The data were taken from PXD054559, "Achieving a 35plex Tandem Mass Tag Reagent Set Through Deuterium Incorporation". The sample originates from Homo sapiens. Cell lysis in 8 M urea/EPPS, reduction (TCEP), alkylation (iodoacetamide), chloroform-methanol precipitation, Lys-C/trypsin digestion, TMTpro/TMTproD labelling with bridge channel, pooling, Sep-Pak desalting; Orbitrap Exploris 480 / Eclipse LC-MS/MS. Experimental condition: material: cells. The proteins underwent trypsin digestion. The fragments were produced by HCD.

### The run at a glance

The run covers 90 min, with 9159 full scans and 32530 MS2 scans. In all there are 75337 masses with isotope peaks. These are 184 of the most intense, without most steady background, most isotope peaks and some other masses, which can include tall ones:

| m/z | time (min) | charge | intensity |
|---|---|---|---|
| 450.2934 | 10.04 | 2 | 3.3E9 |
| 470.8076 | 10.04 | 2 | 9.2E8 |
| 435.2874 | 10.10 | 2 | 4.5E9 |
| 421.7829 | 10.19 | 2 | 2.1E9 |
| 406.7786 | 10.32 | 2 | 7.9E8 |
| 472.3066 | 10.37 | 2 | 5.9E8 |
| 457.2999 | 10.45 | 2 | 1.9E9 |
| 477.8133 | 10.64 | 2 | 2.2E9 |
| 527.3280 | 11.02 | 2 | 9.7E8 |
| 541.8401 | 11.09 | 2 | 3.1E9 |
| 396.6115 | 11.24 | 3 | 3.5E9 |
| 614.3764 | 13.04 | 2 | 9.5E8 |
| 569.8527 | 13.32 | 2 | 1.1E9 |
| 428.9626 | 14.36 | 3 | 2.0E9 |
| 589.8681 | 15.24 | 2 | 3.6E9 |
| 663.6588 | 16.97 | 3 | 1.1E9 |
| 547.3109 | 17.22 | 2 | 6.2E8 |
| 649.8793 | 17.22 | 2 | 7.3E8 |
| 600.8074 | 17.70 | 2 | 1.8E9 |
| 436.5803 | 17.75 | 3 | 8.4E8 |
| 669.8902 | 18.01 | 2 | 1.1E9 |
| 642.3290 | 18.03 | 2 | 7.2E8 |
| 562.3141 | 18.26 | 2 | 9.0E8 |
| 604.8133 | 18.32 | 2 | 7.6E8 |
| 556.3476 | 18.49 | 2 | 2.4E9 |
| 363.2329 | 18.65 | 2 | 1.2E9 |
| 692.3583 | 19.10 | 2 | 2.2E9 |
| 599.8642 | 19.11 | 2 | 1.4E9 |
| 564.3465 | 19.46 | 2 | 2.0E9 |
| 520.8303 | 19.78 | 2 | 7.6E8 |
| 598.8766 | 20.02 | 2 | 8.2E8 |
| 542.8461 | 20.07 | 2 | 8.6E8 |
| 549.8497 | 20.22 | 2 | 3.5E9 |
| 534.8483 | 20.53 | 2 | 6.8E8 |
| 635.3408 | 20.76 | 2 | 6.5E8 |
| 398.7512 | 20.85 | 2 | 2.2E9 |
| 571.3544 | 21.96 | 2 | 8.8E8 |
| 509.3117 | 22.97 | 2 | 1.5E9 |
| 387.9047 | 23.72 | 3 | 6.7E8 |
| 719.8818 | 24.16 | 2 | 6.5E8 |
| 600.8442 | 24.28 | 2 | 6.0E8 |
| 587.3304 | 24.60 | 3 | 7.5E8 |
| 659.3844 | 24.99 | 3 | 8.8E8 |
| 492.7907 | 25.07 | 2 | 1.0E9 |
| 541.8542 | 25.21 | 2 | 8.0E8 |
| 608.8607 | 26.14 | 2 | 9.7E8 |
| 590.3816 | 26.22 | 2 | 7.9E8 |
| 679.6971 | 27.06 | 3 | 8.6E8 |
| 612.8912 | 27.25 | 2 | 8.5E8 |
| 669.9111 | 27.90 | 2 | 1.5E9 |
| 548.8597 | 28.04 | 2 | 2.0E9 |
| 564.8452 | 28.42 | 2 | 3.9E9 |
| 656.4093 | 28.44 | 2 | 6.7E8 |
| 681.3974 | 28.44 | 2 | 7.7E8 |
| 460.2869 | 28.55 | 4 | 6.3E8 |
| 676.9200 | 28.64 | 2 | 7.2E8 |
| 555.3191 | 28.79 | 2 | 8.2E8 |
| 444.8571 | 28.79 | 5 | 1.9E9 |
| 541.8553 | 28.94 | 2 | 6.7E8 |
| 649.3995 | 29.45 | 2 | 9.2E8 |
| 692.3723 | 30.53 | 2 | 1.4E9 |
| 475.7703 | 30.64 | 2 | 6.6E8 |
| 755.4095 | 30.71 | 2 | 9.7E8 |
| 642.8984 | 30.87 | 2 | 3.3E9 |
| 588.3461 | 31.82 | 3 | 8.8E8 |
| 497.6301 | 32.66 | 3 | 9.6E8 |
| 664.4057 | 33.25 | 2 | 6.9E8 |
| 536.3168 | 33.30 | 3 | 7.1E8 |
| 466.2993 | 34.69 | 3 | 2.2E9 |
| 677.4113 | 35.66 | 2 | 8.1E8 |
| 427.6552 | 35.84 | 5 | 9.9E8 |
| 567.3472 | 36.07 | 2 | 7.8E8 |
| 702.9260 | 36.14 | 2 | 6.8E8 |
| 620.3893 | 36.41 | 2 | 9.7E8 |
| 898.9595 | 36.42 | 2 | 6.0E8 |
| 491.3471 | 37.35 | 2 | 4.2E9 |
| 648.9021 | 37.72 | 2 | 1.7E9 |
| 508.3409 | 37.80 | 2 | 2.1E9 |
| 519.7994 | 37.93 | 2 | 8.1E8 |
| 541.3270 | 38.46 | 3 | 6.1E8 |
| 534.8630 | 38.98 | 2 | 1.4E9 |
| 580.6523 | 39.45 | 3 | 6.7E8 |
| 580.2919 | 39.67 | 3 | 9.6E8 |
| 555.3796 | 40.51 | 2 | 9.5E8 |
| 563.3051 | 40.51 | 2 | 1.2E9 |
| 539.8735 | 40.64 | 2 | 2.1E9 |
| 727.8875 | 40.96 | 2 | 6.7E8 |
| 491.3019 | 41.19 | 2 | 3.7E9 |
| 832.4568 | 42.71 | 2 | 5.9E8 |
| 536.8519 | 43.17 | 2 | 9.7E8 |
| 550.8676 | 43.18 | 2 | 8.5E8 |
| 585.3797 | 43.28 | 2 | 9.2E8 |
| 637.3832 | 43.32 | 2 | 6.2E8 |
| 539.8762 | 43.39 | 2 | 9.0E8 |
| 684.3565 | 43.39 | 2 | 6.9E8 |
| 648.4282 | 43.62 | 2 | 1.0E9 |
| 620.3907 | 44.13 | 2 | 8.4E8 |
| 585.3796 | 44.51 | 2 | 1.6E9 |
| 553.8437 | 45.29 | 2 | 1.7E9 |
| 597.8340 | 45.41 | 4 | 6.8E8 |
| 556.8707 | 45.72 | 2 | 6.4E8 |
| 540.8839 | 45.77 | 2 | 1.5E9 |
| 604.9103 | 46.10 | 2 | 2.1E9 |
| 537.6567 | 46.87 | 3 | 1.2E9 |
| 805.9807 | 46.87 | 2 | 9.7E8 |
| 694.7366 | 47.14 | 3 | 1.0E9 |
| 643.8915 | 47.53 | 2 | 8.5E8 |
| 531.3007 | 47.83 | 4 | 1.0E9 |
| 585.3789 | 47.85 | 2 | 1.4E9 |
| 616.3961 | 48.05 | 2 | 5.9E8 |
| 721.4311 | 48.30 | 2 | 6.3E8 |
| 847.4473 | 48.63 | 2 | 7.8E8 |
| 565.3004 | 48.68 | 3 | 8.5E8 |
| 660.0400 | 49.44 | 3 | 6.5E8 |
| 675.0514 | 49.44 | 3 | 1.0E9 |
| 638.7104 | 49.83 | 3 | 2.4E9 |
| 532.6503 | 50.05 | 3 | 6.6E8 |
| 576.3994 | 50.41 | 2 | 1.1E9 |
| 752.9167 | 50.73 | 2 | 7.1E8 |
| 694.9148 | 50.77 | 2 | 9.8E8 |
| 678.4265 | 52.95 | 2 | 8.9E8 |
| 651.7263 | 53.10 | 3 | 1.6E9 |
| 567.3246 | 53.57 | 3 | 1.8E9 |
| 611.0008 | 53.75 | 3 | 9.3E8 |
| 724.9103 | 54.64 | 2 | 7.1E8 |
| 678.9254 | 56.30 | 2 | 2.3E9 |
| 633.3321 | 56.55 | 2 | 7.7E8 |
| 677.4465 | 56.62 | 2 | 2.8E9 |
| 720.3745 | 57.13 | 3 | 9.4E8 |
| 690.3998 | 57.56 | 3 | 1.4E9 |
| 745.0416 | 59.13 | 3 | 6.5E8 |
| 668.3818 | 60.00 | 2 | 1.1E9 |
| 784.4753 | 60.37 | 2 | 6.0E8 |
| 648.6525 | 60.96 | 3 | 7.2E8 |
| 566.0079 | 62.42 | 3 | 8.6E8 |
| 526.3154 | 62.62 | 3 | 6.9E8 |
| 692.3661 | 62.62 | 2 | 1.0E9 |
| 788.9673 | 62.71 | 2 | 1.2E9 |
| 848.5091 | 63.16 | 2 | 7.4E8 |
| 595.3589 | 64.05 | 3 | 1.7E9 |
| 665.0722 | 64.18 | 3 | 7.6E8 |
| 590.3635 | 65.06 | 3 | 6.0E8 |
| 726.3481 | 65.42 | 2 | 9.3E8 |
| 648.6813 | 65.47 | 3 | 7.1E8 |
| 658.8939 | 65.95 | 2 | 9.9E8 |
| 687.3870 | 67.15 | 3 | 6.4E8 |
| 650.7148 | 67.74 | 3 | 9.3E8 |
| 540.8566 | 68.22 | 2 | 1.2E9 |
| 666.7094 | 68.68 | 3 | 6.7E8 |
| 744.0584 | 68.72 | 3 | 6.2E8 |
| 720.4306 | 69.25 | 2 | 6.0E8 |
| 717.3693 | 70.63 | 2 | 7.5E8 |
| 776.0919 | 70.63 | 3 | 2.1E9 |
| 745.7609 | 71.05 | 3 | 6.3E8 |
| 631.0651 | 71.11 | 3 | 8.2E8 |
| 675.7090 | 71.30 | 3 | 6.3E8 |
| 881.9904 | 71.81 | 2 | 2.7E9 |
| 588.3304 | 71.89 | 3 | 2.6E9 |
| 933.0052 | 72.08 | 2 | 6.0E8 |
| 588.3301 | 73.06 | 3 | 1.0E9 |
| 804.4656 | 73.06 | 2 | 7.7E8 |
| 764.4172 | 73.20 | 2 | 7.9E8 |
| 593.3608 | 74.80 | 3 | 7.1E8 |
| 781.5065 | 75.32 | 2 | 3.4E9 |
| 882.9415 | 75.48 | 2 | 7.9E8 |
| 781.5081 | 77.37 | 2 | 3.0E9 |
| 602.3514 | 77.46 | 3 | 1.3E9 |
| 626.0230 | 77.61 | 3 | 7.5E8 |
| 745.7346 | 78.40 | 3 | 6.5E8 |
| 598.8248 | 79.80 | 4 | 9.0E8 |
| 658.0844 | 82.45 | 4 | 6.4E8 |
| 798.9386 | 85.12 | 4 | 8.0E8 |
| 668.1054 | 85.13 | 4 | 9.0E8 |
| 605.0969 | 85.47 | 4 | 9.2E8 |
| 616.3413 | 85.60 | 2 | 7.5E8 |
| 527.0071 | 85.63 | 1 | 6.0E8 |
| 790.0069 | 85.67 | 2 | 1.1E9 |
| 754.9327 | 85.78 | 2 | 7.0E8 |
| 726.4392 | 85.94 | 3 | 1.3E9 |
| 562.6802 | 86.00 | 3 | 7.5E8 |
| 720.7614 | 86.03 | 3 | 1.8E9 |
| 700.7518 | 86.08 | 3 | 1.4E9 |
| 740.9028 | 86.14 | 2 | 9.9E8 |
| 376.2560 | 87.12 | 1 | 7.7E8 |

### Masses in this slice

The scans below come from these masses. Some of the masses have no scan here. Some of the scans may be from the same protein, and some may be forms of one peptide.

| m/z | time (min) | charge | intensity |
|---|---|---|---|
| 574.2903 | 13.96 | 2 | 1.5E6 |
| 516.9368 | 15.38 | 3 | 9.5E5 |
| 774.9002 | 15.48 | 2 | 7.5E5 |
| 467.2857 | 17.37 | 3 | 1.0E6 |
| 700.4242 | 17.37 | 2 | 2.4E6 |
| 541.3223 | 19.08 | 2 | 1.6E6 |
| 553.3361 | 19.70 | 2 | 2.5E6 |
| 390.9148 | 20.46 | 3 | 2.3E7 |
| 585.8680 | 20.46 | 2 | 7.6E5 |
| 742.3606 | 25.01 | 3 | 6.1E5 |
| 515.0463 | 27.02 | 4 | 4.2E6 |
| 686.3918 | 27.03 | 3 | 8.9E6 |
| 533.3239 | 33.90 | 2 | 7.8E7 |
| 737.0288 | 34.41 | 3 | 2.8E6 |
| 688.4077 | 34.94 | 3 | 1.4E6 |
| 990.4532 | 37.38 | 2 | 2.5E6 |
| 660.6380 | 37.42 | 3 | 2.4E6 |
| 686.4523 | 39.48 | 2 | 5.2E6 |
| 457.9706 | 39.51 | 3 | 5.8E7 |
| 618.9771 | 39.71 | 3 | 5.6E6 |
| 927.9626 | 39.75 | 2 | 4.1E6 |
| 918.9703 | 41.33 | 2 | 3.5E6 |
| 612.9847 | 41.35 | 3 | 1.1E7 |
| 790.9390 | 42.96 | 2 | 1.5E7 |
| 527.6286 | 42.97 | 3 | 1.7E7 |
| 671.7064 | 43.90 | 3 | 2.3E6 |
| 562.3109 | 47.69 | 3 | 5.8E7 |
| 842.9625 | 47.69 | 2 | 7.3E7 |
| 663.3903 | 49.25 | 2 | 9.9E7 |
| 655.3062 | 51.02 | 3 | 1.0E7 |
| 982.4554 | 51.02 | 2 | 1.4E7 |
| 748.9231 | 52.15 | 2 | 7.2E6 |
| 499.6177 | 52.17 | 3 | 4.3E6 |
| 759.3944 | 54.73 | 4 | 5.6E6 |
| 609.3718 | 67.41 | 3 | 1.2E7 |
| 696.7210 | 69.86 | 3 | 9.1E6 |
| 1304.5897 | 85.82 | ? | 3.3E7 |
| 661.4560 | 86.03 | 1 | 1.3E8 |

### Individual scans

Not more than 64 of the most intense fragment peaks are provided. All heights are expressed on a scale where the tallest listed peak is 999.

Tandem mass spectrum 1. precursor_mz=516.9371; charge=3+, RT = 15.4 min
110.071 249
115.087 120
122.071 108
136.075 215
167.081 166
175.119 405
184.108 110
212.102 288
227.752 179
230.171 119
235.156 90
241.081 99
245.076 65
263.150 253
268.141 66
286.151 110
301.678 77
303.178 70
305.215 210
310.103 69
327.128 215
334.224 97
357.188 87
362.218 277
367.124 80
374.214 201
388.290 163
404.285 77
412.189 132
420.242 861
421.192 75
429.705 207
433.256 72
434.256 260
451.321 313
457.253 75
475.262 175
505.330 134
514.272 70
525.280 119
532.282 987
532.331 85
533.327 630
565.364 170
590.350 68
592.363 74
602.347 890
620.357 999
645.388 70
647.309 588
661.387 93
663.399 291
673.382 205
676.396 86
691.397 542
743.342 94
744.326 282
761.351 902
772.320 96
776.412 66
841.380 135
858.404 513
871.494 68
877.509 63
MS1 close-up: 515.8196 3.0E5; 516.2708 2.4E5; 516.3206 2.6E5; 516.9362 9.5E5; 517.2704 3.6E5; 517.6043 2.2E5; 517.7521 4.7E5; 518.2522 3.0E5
Annotation:
175.119  y1
303.178  y2
374.214  y3
475.262  y4
532.282  y5
647.309  y6
761.351  y7
858.404  y8
429.705  y8²⁺
420.242  b1
533.327  b2
620.357  b3
691.397  b4
286.151  y2-NH3
357.188  y3-NH3
457.253  y4-H2O
514.272  y5-H2O
743.342  y7-H2O
744.326  y7-NH3
841.380  y8-NH3
421.192  y8-NH3²⁺
602.347  b3-H2O
673.382  b4-H2O
505.330  a2
592.363  a3
663.399  a4
184.108  internal PN-CO
212.102  internal PN
327.128  internal PND
305.215  whole tag
Best match: [TMTpro]-DISAPNDGTAQR (99%)
Protein: Tyrosyl-DNA phosphodiesterase 1 (TDP1, Q9NUW8)

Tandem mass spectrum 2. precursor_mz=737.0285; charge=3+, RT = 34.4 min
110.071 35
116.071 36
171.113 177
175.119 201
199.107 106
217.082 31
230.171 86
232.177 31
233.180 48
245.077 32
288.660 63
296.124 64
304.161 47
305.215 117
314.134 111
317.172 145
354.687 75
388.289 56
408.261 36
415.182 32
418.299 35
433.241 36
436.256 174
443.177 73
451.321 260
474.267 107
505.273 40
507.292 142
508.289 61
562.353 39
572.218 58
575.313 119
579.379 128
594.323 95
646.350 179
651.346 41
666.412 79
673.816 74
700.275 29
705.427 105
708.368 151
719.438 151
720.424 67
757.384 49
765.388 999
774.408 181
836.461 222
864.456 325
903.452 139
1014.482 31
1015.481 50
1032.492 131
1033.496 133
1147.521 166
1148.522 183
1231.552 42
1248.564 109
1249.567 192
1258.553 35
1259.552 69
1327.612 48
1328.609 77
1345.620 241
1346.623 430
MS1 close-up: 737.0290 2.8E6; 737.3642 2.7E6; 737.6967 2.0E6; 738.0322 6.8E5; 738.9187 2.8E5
Annotation:
175.119  y1
304.161  y2
474.267  y4
575.313  y5
646.350  y6
774.408  y7
903.452  y8
1032.492  y9
1147.521  y10
1248.564  y11
1345.620  y12
436.256  b1
507.292  b2
594.323  b3
651.346  b4
708.368  b5
765.388  b6
864.456  b7
757.384  y7-NH3
1014.482  y9-H2O
1231.552  y11-NH3
1327.612  y12-H2O
408.261  a1
836.461  a7
171.113  internal GL
199.107  internal PT
217.082  internal TD
245.077  internal DE
296.124  internal PTD-H2O
314.134  internal PTD
443.177  internal PTDE
572.218  internal PTDEE
700.275  internal PTDEEQ
305.215  whole tag
1033.496  y9 isotope
1148.522  y10 isotope
1328.609  y12-H2O isotope
Best match: [TMTpro]-MASGGGVPTDEEQATGLER (99%)
Protein: Cytochrome c oxidase subunit 5B, mitochondrial (COX5B, P10606)

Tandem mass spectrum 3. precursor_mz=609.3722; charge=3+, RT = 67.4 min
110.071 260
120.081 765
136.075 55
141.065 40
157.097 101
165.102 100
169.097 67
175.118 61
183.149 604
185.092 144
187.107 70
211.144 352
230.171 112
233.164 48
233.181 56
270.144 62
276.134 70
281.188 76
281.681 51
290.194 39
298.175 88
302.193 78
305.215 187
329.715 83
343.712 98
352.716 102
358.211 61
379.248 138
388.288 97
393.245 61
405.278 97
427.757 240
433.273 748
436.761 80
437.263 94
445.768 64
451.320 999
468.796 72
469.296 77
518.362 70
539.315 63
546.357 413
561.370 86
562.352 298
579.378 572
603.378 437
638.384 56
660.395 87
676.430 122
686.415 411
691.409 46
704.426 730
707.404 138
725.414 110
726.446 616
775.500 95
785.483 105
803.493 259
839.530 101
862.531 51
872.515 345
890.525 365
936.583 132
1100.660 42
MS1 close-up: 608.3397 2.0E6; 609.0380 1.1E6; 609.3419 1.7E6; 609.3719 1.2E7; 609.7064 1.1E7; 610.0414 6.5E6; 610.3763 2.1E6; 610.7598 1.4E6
Annotation:
451.320  y1
936.583  y5
468.796  y5²⁺
562.352  b3
803.493  b5
890.525  b6
281.681  y2-H2O²⁺
785.483  b5-H2O
872.515  b6-H2O
775.500  a5
862.531  a6
305.215  whole tag
469.296  y5²⁺ isotope
Best match: [TMTpro]-GLSLQSSRIEK[TMTpro] (35%)
Protein: Fasciculation and elongation protein zeta-1 (FEZ1, Q99689), if the peptide is right

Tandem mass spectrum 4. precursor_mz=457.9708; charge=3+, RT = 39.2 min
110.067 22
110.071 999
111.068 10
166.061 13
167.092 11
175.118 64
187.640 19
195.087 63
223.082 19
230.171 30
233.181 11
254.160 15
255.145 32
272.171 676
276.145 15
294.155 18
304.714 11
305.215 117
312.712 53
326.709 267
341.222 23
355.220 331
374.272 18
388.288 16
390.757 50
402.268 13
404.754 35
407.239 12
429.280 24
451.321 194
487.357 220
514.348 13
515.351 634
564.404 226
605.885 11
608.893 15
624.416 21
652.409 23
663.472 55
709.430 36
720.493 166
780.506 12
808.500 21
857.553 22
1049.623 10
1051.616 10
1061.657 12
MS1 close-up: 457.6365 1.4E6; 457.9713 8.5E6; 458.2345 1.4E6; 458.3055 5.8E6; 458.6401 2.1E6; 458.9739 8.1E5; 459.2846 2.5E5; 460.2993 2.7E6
Annotation:
451.321  y1
564.404  y2
663.472  y3
720.493  y4
857.553  y5
429.280  y5²⁺
402.268  b1
515.351  b2
652.409  b3
326.709  b3²⁺
709.430  b4
355.220  b4²⁺
808.500  b5
404.754  b5²⁺
374.272  a1
487.357  a2
624.416  a3
780.506  a5
167.092  internal HG-CO
195.087  internal HG
294.155  internal HGV
407.239  internal LHGV
110.071  Imm-H
305.215  whole tag
Best match: [TMTpro]-PLHGVLK[TMTpro] (85%)

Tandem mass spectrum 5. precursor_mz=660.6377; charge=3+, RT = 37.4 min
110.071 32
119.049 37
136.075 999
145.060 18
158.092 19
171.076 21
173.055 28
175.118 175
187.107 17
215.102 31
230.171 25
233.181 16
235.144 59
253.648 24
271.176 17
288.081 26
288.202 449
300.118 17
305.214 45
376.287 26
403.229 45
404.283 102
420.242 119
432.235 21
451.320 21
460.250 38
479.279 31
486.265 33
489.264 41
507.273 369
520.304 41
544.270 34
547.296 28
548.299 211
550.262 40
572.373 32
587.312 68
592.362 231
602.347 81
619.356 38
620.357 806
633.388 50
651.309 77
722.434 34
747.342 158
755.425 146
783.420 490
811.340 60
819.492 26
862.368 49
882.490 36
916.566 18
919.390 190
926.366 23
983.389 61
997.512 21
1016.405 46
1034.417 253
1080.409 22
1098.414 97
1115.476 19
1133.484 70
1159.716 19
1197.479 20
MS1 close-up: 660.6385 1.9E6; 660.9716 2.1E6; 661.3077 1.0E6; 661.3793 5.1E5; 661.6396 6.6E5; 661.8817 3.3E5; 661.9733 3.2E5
Annotation:
175.118  y1
288.202  y2
403.229  y3
550.262  y4
651.309  y5
811.340  y6
926.366  y7
983.389  y8
1098.414  y9
1197.479  y10
420.242  b1
507.273  b2
620.357  b3
783.420  b4
882.490  b5
997.512  b6
158.092  y1-NH3
271.176  y2-NH3
486.265  y4-CH4SO
587.312  y5-CH4SO
747.342  y6-CH4SO
862.368  y7-CH4SO
919.390  y8-CH4SO
1034.417  y9-CH4SO
1080.409  y9-H2O
1133.484  y10-CH4SO
489.264  b2-H2O
602.347  b3-H2O
479.279  a2
592.362  a3
755.425  a4
145.060  internal DG-CO
173.055  internal DG
187.107  internal VD-CO
215.102  internal VD
288.081  internal DGD
136.075  Imm-Y
305.214  whole tag
Best match: [TMTpro]-DSLYVDGDC[Carbamidomethyl]TM[Oxidation]DIR (99%)
Protein: Profilin-2 (PFN2, P35080)

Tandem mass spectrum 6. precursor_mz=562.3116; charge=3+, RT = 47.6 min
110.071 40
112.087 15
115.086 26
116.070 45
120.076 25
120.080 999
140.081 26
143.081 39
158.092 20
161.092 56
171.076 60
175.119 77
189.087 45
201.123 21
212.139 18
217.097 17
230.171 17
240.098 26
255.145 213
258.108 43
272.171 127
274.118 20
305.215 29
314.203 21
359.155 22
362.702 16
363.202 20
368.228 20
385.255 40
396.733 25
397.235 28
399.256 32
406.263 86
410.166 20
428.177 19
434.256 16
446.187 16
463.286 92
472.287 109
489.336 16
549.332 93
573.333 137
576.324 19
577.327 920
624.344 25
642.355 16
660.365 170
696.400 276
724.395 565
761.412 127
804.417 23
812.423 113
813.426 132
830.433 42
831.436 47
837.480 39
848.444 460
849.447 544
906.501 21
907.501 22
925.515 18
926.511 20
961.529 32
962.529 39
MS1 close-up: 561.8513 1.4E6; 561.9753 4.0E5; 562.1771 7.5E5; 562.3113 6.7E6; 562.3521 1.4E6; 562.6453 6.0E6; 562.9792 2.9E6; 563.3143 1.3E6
Annotation:
175.119  y1
272.171  y2
385.255  y3
472.287  y4
573.333  y5
660.365  y6
761.412  y7
848.444  y8
961.529  y9
406.263  b1
463.286  b2
577.327  b3
724.395  b4
837.480  b5
158.092  y1-NH3
255.145  y2-NH3
368.228  y3-NH3
642.355  y6-H2O
830.433  y8-H2O
906.501  b6-H2O
549.332  a3
696.400  a4
161.092  internal ST-CO
171.076  internal ST-H2O
189.087  internal ST
201.123  internal IS
112.087  Imm-R-NH3
120.080  Imm-F
305.215  whole tag
907.501  b6-H2O isotope
Best match: [TMTpro]-TGNFISTSTSLPR (99%)
Protein: U3 small nucleolar RNA-associated protein 18 homolog (UTP18, Q9Y5J1)

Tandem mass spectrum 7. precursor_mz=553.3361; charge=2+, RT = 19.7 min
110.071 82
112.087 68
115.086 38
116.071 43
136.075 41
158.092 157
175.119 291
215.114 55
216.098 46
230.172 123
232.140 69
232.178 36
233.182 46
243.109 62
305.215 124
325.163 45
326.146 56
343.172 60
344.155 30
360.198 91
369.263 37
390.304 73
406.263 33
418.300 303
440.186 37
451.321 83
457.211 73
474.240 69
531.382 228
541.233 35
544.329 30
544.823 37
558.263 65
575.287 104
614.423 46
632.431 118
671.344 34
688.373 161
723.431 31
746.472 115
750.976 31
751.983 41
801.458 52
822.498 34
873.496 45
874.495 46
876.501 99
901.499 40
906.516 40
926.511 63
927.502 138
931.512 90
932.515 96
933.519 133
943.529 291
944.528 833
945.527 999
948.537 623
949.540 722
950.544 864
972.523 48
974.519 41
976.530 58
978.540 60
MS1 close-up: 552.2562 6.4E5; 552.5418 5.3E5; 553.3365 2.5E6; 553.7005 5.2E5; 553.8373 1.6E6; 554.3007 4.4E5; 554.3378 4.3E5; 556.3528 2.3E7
Annotation:
175.119  y1
232.140  y2
360.198  y3
474.240  y4
575.287  y5
688.373  y6
418.300  b1
531.382  b2
632.431  b3
746.472  b4
158.092  y1-NH3
215.114  y2-NH3
343.172  y3-NH3
457.211  y4-NH3
558.263  y5-NH3
671.344  y6-NH3
614.423  b3-H2O
390.304  a1
544.329  precursor-H2O²⁺
544.823  precursor-NH3²⁺
326.146  internal TNQ-H2O
344.155  internal TNQ
112.087  Imm-R-NH3
305.215  whole tag
Best match: [TMTpro]-LITNQGR (99%)
Protein: Bridge-like lipid transfer protein family member 3A (BLTP3A, Q6BDS2)

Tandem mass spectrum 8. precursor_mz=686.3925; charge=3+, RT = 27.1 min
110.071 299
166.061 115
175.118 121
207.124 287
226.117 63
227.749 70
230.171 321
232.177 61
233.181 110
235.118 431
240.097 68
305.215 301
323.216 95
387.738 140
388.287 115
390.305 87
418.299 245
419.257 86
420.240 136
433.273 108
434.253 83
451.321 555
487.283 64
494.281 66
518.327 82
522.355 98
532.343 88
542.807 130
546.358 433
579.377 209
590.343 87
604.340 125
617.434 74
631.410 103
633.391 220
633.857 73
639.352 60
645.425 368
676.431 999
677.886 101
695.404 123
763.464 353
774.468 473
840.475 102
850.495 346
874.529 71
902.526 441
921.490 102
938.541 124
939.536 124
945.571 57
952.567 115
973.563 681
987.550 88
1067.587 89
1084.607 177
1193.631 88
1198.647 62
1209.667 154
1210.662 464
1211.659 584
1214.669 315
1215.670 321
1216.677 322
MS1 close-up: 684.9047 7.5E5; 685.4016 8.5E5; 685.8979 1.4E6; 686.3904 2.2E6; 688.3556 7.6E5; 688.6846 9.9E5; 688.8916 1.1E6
Annotation:
451.321  y1
522.355  y2
579.377  y3
676.431  y4
763.464  y5
850.495  y6
987.550  y7
494.281  y7²⁺
1084.607  y8
542.807  y8²⁺
418.299  b1
546.358  b2
645.425  b3
774.468  b4
902.526  b5
973.563  b6
604.340  b8²⁺
1067.587  y8-NH3
390.305  a1
617.434  a3
874.529  a5
945.571  a6
207.124  internal PH-CO
226.117  internal PGA
235.118  internal PH
110.071  Imm-H
305.215  whole tag
Best match: [TMTpro]-LQVEQAPHSSPGAK[TMTpro] (99%)
Protein: Guanosine-3',5'-bis(diphosphate) 3'-pyrophosphohydrolase MESH1 (HDDC3, Q8N4P3)

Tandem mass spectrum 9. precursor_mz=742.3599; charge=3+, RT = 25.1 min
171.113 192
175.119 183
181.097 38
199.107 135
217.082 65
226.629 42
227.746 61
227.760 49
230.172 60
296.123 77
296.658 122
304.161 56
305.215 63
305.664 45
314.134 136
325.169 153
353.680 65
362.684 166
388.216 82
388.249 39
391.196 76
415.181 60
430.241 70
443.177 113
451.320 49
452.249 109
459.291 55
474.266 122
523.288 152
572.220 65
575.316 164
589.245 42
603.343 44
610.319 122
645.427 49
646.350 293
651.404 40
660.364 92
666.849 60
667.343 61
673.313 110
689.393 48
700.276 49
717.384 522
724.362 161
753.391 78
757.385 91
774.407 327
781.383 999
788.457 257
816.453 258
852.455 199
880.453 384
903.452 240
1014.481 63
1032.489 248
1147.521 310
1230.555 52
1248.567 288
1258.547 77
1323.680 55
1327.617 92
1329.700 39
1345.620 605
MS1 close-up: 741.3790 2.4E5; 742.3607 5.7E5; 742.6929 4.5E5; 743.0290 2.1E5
Compared with scan 2, this peptide measures about 15.99 Da heavier. Shared peaks include scan 2's y5, y6, y7, y8, y9, y10, y11 and y12. Shifted by that mass: scan 2's b1 to 452.249, b2 to 523.288, b3 to 610.319, b4 to 667.343, b5 to 724.362.
Annotation:
175.119  y1
304.161  y2
474.266  y4
575.316  y5
646.350  y6
774.407  y7
903.452  y8
1032.489  y9
1147.521  y10
1248.567  y11
1345.620  y12
673.313  y12²⁺
452.249  b1
523.288  b2
610.319  b3
667.343  b4
724.362  b5
781.383  b6
880.453  b7
757.385  y7-NH3
1014.481  y9-H2O
1230.555  y11-H2O
1327.617  y12-H2O
459.291  b2-CH4SO
603.343  b4-CH4SO
660.364  b5-CH4SO
717.384  b6-CH4SO
816.453  b7-CH4SO
753.391  a6
852.455  a7
171.113  internal GL
181.097  internal PT-H2O
199.107  internal PT
217.082  internal TD
296.123  internal PTD-H2O
314.134  internal PTD
443.177  internal PTDE
572.220  internal PTDEE
700.276  internal PTDEEQ
305.215  whole tag
Best match: [TMTpro]-M[Oxidation]ASGGGVPTDEEQATGLER (99%)
Protein: Cytochrome c oxidase subunit 5B, mitochondrial (COX5B, P10606)

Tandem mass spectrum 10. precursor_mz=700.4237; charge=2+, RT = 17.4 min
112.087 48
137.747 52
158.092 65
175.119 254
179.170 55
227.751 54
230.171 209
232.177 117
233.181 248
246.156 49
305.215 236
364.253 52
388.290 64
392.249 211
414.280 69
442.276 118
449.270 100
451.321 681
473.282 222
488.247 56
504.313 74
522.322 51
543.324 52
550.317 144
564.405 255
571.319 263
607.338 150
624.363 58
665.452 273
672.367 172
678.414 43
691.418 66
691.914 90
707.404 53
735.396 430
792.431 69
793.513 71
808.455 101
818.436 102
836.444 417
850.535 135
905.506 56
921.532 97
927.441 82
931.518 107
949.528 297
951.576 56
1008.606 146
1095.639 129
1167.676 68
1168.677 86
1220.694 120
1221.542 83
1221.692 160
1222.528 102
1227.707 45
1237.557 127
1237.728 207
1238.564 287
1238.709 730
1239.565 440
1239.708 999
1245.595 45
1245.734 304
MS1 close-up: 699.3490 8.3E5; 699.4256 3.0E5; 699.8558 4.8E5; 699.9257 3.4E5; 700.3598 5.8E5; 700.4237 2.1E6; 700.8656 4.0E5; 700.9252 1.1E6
Annotation:
451.321  y1
564.405  y2
665.452  y3
793.513  y4
850.535  y5
951.576  y6
1008.606  y7
392.249  b1
449.270  b2
550.317  b3
607.338  b4
735.396  b5
836.444  b6
949.528  b7
818.436  b6-H2O
931.518  b7-H2O
364.253  a1
522.322  a3
707.404  a5
808.455  a6
921.532  a7
691.418  precursor-H2O²⁺
691.914  precursor-NH3²⁺
305.215  whole tag
Best match: [TMTpro]-SGTGQTIK[TMTpro] (99%)
Protein: DnaJ homolog subfamily B member 14 (DNAJB14, Q8TBM8)

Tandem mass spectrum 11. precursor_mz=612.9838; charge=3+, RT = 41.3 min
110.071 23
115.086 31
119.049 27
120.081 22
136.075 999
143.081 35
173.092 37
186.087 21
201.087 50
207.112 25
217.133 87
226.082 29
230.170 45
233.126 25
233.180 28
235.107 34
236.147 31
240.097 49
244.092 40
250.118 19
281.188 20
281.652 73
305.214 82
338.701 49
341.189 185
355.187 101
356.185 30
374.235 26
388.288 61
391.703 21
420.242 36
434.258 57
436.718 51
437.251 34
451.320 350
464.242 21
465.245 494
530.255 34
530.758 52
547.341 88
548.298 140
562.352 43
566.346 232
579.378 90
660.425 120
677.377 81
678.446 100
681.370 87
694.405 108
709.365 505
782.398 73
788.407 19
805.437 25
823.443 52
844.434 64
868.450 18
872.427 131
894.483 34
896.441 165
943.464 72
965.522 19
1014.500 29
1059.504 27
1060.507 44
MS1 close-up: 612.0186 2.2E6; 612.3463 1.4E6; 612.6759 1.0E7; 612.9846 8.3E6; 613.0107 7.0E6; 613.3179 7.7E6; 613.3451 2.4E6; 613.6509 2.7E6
Annotation:
451.320  y1
566.346  y2
694.405  y3
823.443  y4
894.483  y5
965.522  y6
465.245  b1
709.365  b3
872.427  b4
943.464  b5
1014.500  b6
677.377  y3-NH3
338.701  y3-H2O²⁺
805.437  y4-H2O
437.251  a1
681.370  a3
844.434  a4
115.086  internal AA-CO
143.081  internal AA
173.092  internal AE-CO
201.087  internal AE
207.112  internal YA-CO
235.107  internal YA
244.092  internal QD
120.081  Imm-F
136.075  Imm-Y
305.214  whole tag
Best match: [TMTpro]-C[Carbamidomethyl]PFYAAEQDK[TMTpro] (99%)
Protein: Heme oxygenase 2 (HMOX2, P30519)

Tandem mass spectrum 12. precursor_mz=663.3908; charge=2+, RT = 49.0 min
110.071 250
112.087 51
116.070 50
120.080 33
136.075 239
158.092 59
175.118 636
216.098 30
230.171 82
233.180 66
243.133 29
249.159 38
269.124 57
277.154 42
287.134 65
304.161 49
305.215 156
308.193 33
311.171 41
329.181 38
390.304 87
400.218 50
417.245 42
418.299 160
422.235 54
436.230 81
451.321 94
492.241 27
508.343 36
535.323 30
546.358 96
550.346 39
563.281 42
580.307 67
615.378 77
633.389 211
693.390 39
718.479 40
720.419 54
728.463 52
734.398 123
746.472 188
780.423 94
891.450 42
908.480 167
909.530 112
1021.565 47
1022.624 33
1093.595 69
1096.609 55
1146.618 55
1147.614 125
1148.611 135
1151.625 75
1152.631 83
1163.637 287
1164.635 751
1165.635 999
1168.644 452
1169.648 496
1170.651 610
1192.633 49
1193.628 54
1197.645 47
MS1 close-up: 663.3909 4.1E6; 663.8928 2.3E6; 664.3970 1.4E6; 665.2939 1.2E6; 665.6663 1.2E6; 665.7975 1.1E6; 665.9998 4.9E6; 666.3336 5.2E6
Annotation:
175.118  y1
304.161  y2
417.245  y3
580.307  y4
693.390  y5
780.423  y6
908.480  y7
418.299  b1
546.358  b2
633.389  b3
746.472  b4
909.530  b5
1022.624  b6
158.092  y1-NH3
287.134  y2-NH3
400.218  y3-NH3
563.281  y4-NH3
891.450  y7-NH3
615.378  b3-H2O
728.463  b4-H2O
390.304  a1
718.479  a4
311.171  internal QSI-H2O
329.181  internal QSI
492.241  internal QSIY
112.087  Imm-R-NH3
136.075  Imm-Y
305.215  whole tag
Best match: [TMTpro]-IQSIYLER (99%)
Protein: U3 small nucleolar RNA-associated protein 18 homolog (UTP18, Q9Y5J1)

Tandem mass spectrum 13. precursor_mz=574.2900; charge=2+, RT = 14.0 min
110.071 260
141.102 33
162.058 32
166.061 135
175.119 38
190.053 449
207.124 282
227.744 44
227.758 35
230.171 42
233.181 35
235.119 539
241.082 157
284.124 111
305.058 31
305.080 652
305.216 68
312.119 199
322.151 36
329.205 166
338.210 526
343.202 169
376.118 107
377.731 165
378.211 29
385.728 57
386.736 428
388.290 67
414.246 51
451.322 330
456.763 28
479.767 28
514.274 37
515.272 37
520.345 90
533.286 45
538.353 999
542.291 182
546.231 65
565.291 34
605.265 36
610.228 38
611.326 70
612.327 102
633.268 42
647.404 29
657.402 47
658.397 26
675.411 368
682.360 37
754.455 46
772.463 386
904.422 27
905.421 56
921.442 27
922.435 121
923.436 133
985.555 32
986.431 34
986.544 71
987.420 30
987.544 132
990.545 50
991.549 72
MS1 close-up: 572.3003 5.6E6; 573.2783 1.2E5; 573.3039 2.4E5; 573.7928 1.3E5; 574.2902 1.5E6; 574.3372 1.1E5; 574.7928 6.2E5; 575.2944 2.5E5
Annotation:
451.322  y1
538.353  y2
675.411  y3
772.463  y4
386.736  y4²⁺
479.767  y6²⁺
190.053  b1
305.080  b2
376.118  b3
610.228  b5
520.345  y2-H2O
657.402  y3-H2O
754.455  y4-H2O
377.731  y4-H2O²⁺
241.082  b2-CH4SO
312.119  b3-CH4SO
546.231  b5-CH4SO
162.058  a1
542.291  precursor-CH4SO²⁺
565.291  precursor-H2O²⁺
207.124  internal PH-CO
235.119  internal PH
284.124  internal DAP
322.151  internal PHS
110.071  Imm-H
305.216  whole tag
Best match: [Acetyl]-M[Oxidation]DAPHSK[TMTpro] (99%)
Protein: F-box only protein 6 (FBXO6, Q9NRD1)

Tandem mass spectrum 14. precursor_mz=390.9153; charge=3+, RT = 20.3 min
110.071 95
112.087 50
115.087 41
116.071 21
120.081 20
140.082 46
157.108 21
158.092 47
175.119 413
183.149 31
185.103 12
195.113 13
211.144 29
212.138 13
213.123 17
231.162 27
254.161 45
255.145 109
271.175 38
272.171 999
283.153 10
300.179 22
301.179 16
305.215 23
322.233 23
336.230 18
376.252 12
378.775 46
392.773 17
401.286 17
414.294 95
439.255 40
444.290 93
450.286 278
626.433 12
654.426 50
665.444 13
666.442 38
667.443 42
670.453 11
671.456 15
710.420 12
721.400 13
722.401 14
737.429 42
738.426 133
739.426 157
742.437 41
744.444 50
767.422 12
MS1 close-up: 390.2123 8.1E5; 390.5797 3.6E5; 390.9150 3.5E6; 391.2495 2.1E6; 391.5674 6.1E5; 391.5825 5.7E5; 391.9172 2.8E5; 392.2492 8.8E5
Annotation:
175.119  y1
272.171  y2
710.420  y6
231.162  b1²⁺
671.456  b3
336.230  b3²⁺
392.773  b4²⁺
450.286  b5²⁺
157.108  y1-H2O
158.092  y1-NH3
254.161  y2-H2O
255.145  y2-NH3
271.175  b2-NH3²⁺
654.426  b3-NH3
183.149  internal PL-CO
211.144  internal PL
439.255  internal PLLD
112.087  Imm-R-NH3
305.215  whole tag
Best match: [TMTpro]-RPLLDPR (95%)
Protein: NudC domain-containing protein 1 (NUDCD1, Q96RS6)

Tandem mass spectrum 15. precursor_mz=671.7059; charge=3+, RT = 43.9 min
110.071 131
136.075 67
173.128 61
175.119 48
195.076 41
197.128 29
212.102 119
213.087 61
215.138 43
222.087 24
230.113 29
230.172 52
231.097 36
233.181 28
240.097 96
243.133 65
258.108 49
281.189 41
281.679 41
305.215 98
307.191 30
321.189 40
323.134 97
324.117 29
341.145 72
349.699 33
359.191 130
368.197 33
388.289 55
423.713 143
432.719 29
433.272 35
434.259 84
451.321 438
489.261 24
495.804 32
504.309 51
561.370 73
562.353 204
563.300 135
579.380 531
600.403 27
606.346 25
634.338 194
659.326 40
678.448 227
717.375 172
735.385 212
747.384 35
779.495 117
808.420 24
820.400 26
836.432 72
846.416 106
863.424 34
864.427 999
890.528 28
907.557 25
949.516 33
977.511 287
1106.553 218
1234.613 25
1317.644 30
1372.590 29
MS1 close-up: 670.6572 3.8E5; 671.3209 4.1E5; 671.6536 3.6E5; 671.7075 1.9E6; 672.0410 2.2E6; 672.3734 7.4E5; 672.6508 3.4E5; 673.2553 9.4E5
Annotation:
451.321  y1
579.380  y2
678.448  y3
779.495  y4
907.557  y5
434.259  b1
563.300  b2
634.338  b3
735.385  b4
864.427  b5
977.511  b6
1106.553  b7
1234.613  b8
561.370  y2-H2O
562.353  y2-NH3
281.679  y2-NH3²⁺
890.528  y5-NH3
717.375  b4-H2O
846.416  b5-H2O
1317.644  b9-H2O
606.346  a3
836.432  a5
949.516  a6
212.102  internal QT-H2O
213.087  internal TE-H2O
215.138  internal EI-CO
230.113  internal QT
231.097  internal TE
240.097  internal EQ-H2O
243.133  internal EI
258.108  internal EQ
305.215  whole tag
Best match: [TMTpro]-EEATEIEQTVQK[TMTpro] (99%)
Protein: DNA polymerase lambda (POLL, Q9UGP5)

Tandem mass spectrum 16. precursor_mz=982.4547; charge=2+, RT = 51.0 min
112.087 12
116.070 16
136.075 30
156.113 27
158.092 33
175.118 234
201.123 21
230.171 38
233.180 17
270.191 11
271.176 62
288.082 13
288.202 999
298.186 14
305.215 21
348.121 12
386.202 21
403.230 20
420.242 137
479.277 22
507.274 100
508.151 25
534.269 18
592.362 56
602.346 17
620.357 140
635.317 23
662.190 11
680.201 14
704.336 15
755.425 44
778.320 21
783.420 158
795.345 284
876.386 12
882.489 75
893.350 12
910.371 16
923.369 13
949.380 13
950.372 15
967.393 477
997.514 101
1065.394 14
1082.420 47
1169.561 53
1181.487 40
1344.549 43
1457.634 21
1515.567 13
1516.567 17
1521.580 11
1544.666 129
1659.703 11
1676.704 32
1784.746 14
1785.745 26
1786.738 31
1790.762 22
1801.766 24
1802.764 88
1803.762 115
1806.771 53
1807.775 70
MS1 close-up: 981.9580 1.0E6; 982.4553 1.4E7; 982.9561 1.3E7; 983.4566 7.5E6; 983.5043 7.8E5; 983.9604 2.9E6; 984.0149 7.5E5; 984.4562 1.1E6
Against scan 5, the neutral mass is about 16.00 Da lighter. Recurring here: scan 5's b2, b3, b4, b5, b6, y1, y2 and y3. Shifted by that mass: scan 5's y4 to 534.269, y5 to 635.317, y6 to 795.345, y7 to 910.371, y8 to 967.393.
Annotation:
175.118  y1
288.202  y2
403.230  y3
534.269  y4
635.317  y5
795.345  y6
910.371  y7
967.393  y8
1082.420  y9
1181.487  y10
1344.549  y11
1457.634  y12
1544.666  y13
420.242  b1
507.274  b2
620.357  b3
783.420  b4
882.489  b5
997.514  b6
1169.561  b8
1676.704  b12
158.092  y1-NH3
270.191  y2-H2O
271.176  y2-NH3
386.202  y3-NH3
778.320  y6-NH3
893.350  y7-NH3
949.380  y8-H2O
950.372  y8-NH3
1065.394  y9-NH3
602.346  b3-H2O
479.277  a2
592.362  a3
755.425  a4
201.123  internal SL
288.082  internal DGD
348.121  internal TMD
508.151  internal DC[Carbamidomethyl]TM
112.087  Imm-R-NH3
136.075  Imm-Y
305.215  whole tag
Best match: [TMTpro]-DSLYVDGDC[Carbamidomethyl]TMDIR (99%)
Protein: Profilin-2 (PFN2, P35080)

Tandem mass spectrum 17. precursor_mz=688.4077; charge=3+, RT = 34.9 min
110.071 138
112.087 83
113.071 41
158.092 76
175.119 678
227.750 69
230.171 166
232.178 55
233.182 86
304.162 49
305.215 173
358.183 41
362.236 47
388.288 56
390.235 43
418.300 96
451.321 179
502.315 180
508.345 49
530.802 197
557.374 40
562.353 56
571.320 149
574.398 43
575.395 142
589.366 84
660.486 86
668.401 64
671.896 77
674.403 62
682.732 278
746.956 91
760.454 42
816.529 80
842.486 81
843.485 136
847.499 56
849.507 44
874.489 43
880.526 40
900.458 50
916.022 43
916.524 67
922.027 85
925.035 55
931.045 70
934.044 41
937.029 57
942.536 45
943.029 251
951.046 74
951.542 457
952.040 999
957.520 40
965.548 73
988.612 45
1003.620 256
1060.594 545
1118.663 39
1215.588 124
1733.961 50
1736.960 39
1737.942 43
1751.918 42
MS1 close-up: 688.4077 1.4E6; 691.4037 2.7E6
Annotation:
175.119  y1
304.162  y2
571.320  y5
1003.620  y6
502.315  y6²⁺
1118.663  y7
418.300  b1
574.398  b2
816.529  b4
1060.594  b6
530.802  b6²⁺
746.956  b7²⁺
880.526  b10²⁺
158.092  y1-NH3
557.374  b2-NH3
682.732  precursor-NH3³⁺
112.087  Imm-R-NH3
305.215  whole tag
Best match: [TMTpro]-LRLEEDK[TMTpro]PAVER (99%)
Protein: U3 small nucleolar RNA-associated protein 18 homolog (UTP18, Q9Y5J1)

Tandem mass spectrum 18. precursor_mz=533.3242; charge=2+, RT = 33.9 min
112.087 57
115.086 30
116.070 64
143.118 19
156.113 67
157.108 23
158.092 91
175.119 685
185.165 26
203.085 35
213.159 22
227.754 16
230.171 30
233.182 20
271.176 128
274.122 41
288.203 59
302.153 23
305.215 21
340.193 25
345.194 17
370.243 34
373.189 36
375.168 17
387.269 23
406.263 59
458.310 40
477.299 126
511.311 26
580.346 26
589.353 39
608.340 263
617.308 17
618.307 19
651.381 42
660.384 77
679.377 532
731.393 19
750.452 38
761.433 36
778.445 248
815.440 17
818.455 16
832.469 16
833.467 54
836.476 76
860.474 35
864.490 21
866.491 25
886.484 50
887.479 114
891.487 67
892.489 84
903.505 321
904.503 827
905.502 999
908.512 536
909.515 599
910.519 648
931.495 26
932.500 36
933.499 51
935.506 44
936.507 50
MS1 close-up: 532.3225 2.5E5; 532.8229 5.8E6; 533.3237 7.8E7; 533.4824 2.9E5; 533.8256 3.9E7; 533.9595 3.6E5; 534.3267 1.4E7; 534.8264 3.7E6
Annotation:
175.119  y1
288.203  y2
387.269  y3
458.310  y4
589.353  y5
660.384  y6
406.263  b1
477.299  b2
608.340  b3
679.377  b4
778.445  b5
157.108  y1-H2O
158.092  y1-NH3
271.176  y2-NH3
370.243  y3-NH3
580.346  a3
651.381  a4
750.452  a5
274.122  internal AMA
302.153  internal MAV
373.189  internal AMAV
112.087  Imm-R-NH3
305.215  whole tag
Best match: [TMTpro]-TAMAVLR (99%)
Protein: Heme oxygenase 2 (HMOX2, P30519)

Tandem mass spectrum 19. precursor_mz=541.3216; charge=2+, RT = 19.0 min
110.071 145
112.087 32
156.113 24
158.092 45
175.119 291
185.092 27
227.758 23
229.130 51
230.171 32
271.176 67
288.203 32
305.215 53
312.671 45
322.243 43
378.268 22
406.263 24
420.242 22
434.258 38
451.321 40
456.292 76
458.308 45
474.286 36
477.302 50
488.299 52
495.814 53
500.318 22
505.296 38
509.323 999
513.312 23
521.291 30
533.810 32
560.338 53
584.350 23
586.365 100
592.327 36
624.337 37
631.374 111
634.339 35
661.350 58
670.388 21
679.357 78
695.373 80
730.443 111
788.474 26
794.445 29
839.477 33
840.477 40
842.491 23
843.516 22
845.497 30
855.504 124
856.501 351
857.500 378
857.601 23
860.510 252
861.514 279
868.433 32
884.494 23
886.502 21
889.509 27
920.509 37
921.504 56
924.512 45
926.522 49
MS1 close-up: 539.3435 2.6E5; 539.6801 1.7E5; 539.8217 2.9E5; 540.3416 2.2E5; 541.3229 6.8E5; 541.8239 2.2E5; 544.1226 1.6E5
Compared with scan 18, the neutral mass is about 15.99 Da heavier. The peaks in common include scan 18's b1, b2, y1, y2 and y4. Moved by the same mass: that scan's b3 to 624.337, b4 to 695.373, b5 to 794.445.
Annotation:
175.119  y1
288.203  y2
458.308  y4
406.263  b1
477.302  b2
624.337  b3
695.373  b4
794.445  b5
158.092  y1-NH3
271.176  y2-NH3
560.338  b3-CH4SO
631.374  b4-CH4SO
730.443  b5-CH4SO
889.509  b6-H2O
378.268  a1
509.323  precursor-CH4SO²⁺
112.087  Imm-R-NH3
305.215  whole tag
Best match: [TMTpro]-TAM[Oxidation]AVLR (90%)
Protein: Heme oxygenase 2 (HMOX2, P30519)

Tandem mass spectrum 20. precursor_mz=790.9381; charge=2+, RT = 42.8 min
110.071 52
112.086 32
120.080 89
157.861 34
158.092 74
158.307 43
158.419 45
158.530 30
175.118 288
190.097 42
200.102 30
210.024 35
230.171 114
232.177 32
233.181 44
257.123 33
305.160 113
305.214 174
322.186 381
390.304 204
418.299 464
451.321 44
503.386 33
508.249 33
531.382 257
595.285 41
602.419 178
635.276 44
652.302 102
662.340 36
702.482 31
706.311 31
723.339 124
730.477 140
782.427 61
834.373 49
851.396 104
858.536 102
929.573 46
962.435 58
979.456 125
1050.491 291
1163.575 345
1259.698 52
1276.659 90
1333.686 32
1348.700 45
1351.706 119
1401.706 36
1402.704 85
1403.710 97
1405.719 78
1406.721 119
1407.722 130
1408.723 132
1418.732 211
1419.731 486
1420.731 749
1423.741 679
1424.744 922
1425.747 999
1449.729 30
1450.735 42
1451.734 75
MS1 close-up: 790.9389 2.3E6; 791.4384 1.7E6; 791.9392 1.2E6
Annotation:
175.118  y1
322.186  y2
508.249  y4
595.285  y5
652.302  y6
723.339  y7
851.396  y8
979.456  y9
1050.491  y10
1163.575  y11
418.299  b1
531.382  b2
602.419  b3
730.477  b4
858.536  b5
929.573  b6
1259.698  b10
158.092  y1-NH3
305.160  y2-NH3
635.276  y6-NH3
706.311  y7-NH3
834.373  y8-NH3
962.435  y9-NH3
390.304  a1
503.386  a2
702.482  a4
782.427  precursor-NH3²⁺
257.123  internal QAG
112.086  Imm-R-NH3
120.080  Imm-F
305.214  whole tag
Best match: [TMTpro]-LLAQQAGSGEFR (99%)
Protein: Coiled-coil domain-containing protein 85C (CCDC85C, A6NKD9)

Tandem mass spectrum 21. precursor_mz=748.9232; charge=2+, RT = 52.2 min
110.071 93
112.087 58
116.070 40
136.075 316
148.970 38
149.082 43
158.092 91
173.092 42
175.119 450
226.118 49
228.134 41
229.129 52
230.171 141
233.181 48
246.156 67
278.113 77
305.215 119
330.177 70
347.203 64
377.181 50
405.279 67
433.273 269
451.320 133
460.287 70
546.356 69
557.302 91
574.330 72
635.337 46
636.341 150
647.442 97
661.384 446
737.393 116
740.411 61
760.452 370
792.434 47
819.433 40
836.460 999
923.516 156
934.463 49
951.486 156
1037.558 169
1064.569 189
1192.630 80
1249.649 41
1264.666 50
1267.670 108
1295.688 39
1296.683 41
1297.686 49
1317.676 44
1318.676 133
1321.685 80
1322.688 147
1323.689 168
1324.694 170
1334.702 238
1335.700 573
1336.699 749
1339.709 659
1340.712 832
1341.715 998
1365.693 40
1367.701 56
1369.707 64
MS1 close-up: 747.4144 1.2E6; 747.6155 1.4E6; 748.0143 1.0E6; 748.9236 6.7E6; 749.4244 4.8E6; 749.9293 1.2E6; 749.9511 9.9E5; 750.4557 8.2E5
Annotation:
175.119  y1
246.156  y2
347.203  y3
460.287  y4
574.330  y5
737.393  y6
836.460  y7
951.486  y8
1064.569  y9
433.273  b1
546.356  b2
661.384  b3
760.452  b4
923.516  b5
1037.558  b6
158.092  y1-NH3
229.129  y2-NH3
330.177  y3-NH3
557.302  y5-NH3
819.433  y7-NH3
934.463  y8-NH3
405.279  a1
740.411  precursor-NH3²⁺
173.092  internal TA
228.134  internal NL
278.113  internal YN
377.181  internal VYN
112.087  Imm-R-NH3
136.075  Imm-Y
305.215  whole tag
Best match: [TMTpro]-QLDVYNLTAR (99%)
Protein: Kinesin-like protein KIF3A (KIF3A, Q9Y496)

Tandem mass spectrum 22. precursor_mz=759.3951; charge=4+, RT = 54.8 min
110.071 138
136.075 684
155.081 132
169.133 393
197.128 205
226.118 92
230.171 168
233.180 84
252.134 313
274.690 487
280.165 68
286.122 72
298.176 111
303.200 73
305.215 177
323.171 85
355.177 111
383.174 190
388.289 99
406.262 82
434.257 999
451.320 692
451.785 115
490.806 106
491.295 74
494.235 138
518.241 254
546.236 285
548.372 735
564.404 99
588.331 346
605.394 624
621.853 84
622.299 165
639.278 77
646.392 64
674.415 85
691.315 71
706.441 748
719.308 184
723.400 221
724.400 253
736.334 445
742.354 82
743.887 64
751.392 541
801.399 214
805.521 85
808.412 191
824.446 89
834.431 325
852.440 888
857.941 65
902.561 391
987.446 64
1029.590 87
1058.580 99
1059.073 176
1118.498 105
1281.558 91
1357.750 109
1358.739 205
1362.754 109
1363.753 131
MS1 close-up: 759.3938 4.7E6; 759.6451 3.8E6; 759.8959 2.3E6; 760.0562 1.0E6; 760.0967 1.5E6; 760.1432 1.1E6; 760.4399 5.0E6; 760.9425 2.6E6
Annotation:
451.320  y1
548.372  y2
274.690  y2²⁺
605.394  y3
303.200  y3²⁺
706.441  y4
902.561  y6
451.785  y6²⁺
724.400  y11²⁺
434.257  b1
588.331  b3
751.392  b4
852.440  b5
834.431  b5-H2O
406.262  a1
723.400  a4
824.446  a5
155.081  internal PG
169.133  internal PV-CO
197.128  internal PV
226.118  internal PGA
252.134  internal PPG
280.165  internal PVT-H2O
286.122  internal PGM
298.176  internal PVT
323.171  internal PPGA
383.174  internal PPGM
494.235  internal PPGAGN
546.236  internal PPGMY
136.075  Imm-Y
305.215  whole tag
Best match: [TMTpro]-EPGYTPPGAGNQNPPGMYPVTGPK[TMTpro] (90%)
Protein: Lipoma-preferred partner (LPP, Q93052)

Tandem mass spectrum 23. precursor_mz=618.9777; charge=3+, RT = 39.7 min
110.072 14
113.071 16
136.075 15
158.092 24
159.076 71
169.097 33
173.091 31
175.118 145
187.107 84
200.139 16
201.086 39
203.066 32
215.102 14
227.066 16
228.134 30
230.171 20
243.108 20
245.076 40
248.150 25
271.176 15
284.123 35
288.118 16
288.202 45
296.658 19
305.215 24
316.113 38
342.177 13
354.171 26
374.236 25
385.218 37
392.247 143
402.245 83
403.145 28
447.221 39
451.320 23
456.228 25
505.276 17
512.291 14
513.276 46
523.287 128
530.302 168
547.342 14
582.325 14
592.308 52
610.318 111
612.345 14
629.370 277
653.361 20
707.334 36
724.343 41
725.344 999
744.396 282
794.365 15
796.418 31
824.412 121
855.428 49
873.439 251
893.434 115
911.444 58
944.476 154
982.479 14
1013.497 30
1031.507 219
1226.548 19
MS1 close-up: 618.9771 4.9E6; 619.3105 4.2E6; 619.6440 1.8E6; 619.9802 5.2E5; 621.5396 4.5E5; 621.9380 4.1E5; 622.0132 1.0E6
Annotation:
175.118  y1
288.202  y2
402.245  y3
530.302  y4
629.370  y5
744.396  y6
873.439  y7
944.476  y8
1031.507  y9
392.247  b1
523.287  b2
610.318  b3
725.344  b4
824.412  b5
911.444  b6
982.479  b7
1226.548  b9
158.092  y1-NH3
271.176  y2-NH3
385.218  y3-NH3
512.291  y4-H2O
513.276  y4-NH3
612.345  y5-NH3
855.428  y7-H2O
1013.497  y9-H2O
505.276  b2-H2O
592.308  b3-H2O
707.334  b4-H2O
893.434  b6-H2O
582.325  a3
796.418  a5
159.076  internal SA
169.097  internal VS-H2O
173.091  internal AE-CO
187.107  internal VS
200.139  internal VQ-CO
201.086  internal AE
203.066  internal SD
215.102  internal DV
227.066  internal ED-H2O
228.134  internal VQ
243.108  internal QN
245.076  internal ED
288.118  internal SAE
316.113  internal AED
342.177  internal VQN
403.145  internal SAED
305.215  whole tag
Best match: [TMTpro]-SMSDVSAEDVQNLR (99%)
Protein: LIM domain only protein 7 (LMO7, Q8WWI1)

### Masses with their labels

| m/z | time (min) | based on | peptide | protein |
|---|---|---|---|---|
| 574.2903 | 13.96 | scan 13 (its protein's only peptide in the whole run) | [Acetyl]-M[Oxidation]DAPHSK[TMTpro] | FBXO6 (rests on one peptide) |
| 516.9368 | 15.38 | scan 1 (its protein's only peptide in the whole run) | [TMTpro]-DISAPNDGTAQR | TDP1 (rests on one peptide) |
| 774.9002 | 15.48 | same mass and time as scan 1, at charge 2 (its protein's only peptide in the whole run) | [TMTpro]-DISAPNDGTAQR | TDP1 (rests on one peptide) |
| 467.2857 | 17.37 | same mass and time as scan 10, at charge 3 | [TMTpro]-SGTGQTIK[TMTpro] | DNAJB14 |
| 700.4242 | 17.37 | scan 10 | [TMTpro]-SGTGQTIK[TMTpro] | DNAJB14 |
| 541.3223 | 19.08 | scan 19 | [TMTpro]-TAM[Oxidation]AVLR | HMOX2 |
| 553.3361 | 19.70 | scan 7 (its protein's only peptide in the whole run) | [TMTpro]-LITNQGR | BLTP3A (rests on one peptide) |
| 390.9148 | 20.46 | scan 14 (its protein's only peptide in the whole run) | [TMTpro]-RPLLDPR | NUDCD1 (rests on one peptide) |
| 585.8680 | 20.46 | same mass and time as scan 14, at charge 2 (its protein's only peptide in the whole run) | [TMTpro]-RPLLDPR | NUDCD1 (rests on one peptide) |
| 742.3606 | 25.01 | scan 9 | [TMTpro]-M[Oxidation]ASGGGVPTDEEQATGLER | COX5B |
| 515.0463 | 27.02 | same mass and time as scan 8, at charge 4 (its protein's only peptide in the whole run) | [TMTpro]-LQVEQAPHSSPGAK[TMTpro] | HDDC3 (rests on one peptide) |
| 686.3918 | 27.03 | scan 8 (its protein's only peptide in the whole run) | [TMTpro]-LQVEQAPHSSPGAK[TMTpro] | HDDC3 (rests on one peptide) |
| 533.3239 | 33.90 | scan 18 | [TMTpro]-TAMAVLR | HMOX2 |
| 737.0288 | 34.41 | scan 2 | [TMTpro]-MASGGGVPTDEEQATGLER | COX5B |
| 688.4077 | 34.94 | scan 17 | [TMTpro]-LRLEEDK[TMTpro]PAVER | UTP18 |
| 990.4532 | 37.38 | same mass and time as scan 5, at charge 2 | [TMTpro]-DSLYVDGDC[Carbamidomethyl]TM[Oxidation]DIR | PFN2 |
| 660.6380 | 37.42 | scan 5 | [TMTpro]-DSLYVDGDC[Carbamidomethyl]TM[Oxidation]DIR | PFN2 |
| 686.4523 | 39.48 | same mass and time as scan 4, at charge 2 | [TMTpro]-PLHGVLK[TMTpro] | - |
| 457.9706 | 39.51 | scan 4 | [TMTpro]-PLHGVLK[TMTpro] | - |
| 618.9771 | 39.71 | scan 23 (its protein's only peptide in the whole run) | [TMTpro]-SMSDVSAEDVQNLR | LMO7 (rests on one peptide) |
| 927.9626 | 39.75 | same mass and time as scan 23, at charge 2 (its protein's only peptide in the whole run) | [TMTpro]-SMSDVSAEDVQNLR | LMO7 (rests on one peptide) |
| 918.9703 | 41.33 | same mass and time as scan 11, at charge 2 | [TMTpro]-C[Carbamidomethyl]PFYAAEQDK[TMTpro] | HMOX2 |
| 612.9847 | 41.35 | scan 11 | [TMTpro]-C[Carbamidomethyl]PFYAAEQDK[TMTpro] | HMOX2 |
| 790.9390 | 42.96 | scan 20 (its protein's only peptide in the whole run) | [TMTpro]-LLAQQAGSGEFR | CCDC85C (rests on one peptide) |
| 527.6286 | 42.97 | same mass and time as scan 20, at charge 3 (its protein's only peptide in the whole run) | [TMTpro]-LLAQQAGSGEFR | CCDC85C (rests on one peptide) |
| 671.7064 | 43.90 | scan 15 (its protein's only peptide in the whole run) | [TMTpro]-EEATEIEQTVQK[TMTpro] | POLL (rests on one peptide) |
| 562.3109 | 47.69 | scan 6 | [TMTpro]-TGNFISTSTSLPR | UTP18 |
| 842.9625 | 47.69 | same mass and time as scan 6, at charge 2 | [TMTpro]-TGNFISTSTSLPR | UTP18 |
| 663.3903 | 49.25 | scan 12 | [TMTpro]-IQSIYLER | UTP18 |
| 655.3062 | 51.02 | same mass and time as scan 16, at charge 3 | [TMTpro]-DSLYVDGDC[Carbamidomethyl]TMDIR | PFN2 |
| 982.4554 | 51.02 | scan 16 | [TMTpro]-DSLYVDGDC[Carbamidomethyl]TMDIR | PFN2 |
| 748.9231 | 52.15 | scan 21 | [TMTpro]-QLDVYNLTAR | KIF3A |
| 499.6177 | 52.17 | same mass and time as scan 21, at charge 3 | [TMTpro]-QLDVYNLTAR | KIF3A |
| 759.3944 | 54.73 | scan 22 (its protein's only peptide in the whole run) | [TMTpro]-EPGYTPPGAGNQNPPGMYPVTGPK[TMTpro] | LPP (rests on one peptide) |
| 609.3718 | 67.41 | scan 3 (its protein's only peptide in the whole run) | [TMTpro]-GLSLQSSRIEK[TMTpro] (only a guess) | FEZ1, if the peptide is right (rests on one peptide) |
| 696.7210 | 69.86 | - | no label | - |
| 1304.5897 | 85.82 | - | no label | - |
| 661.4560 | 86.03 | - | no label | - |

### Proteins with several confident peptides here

- Scans 6, 12 and 17: 3 peptides of U3 small nucleolar RNA-associated protein 18 homolog (UTP18, Q9Y5J1). These scans cover residues 78-89, 221-233 and 288-295 of its 556 residues.
- Scans 11, 18 and 19: 2 peptides of Heme oxygenase 2 (HMOX2, P30519). These scans cover residues 265-274 and 286-292 of its 316 residues.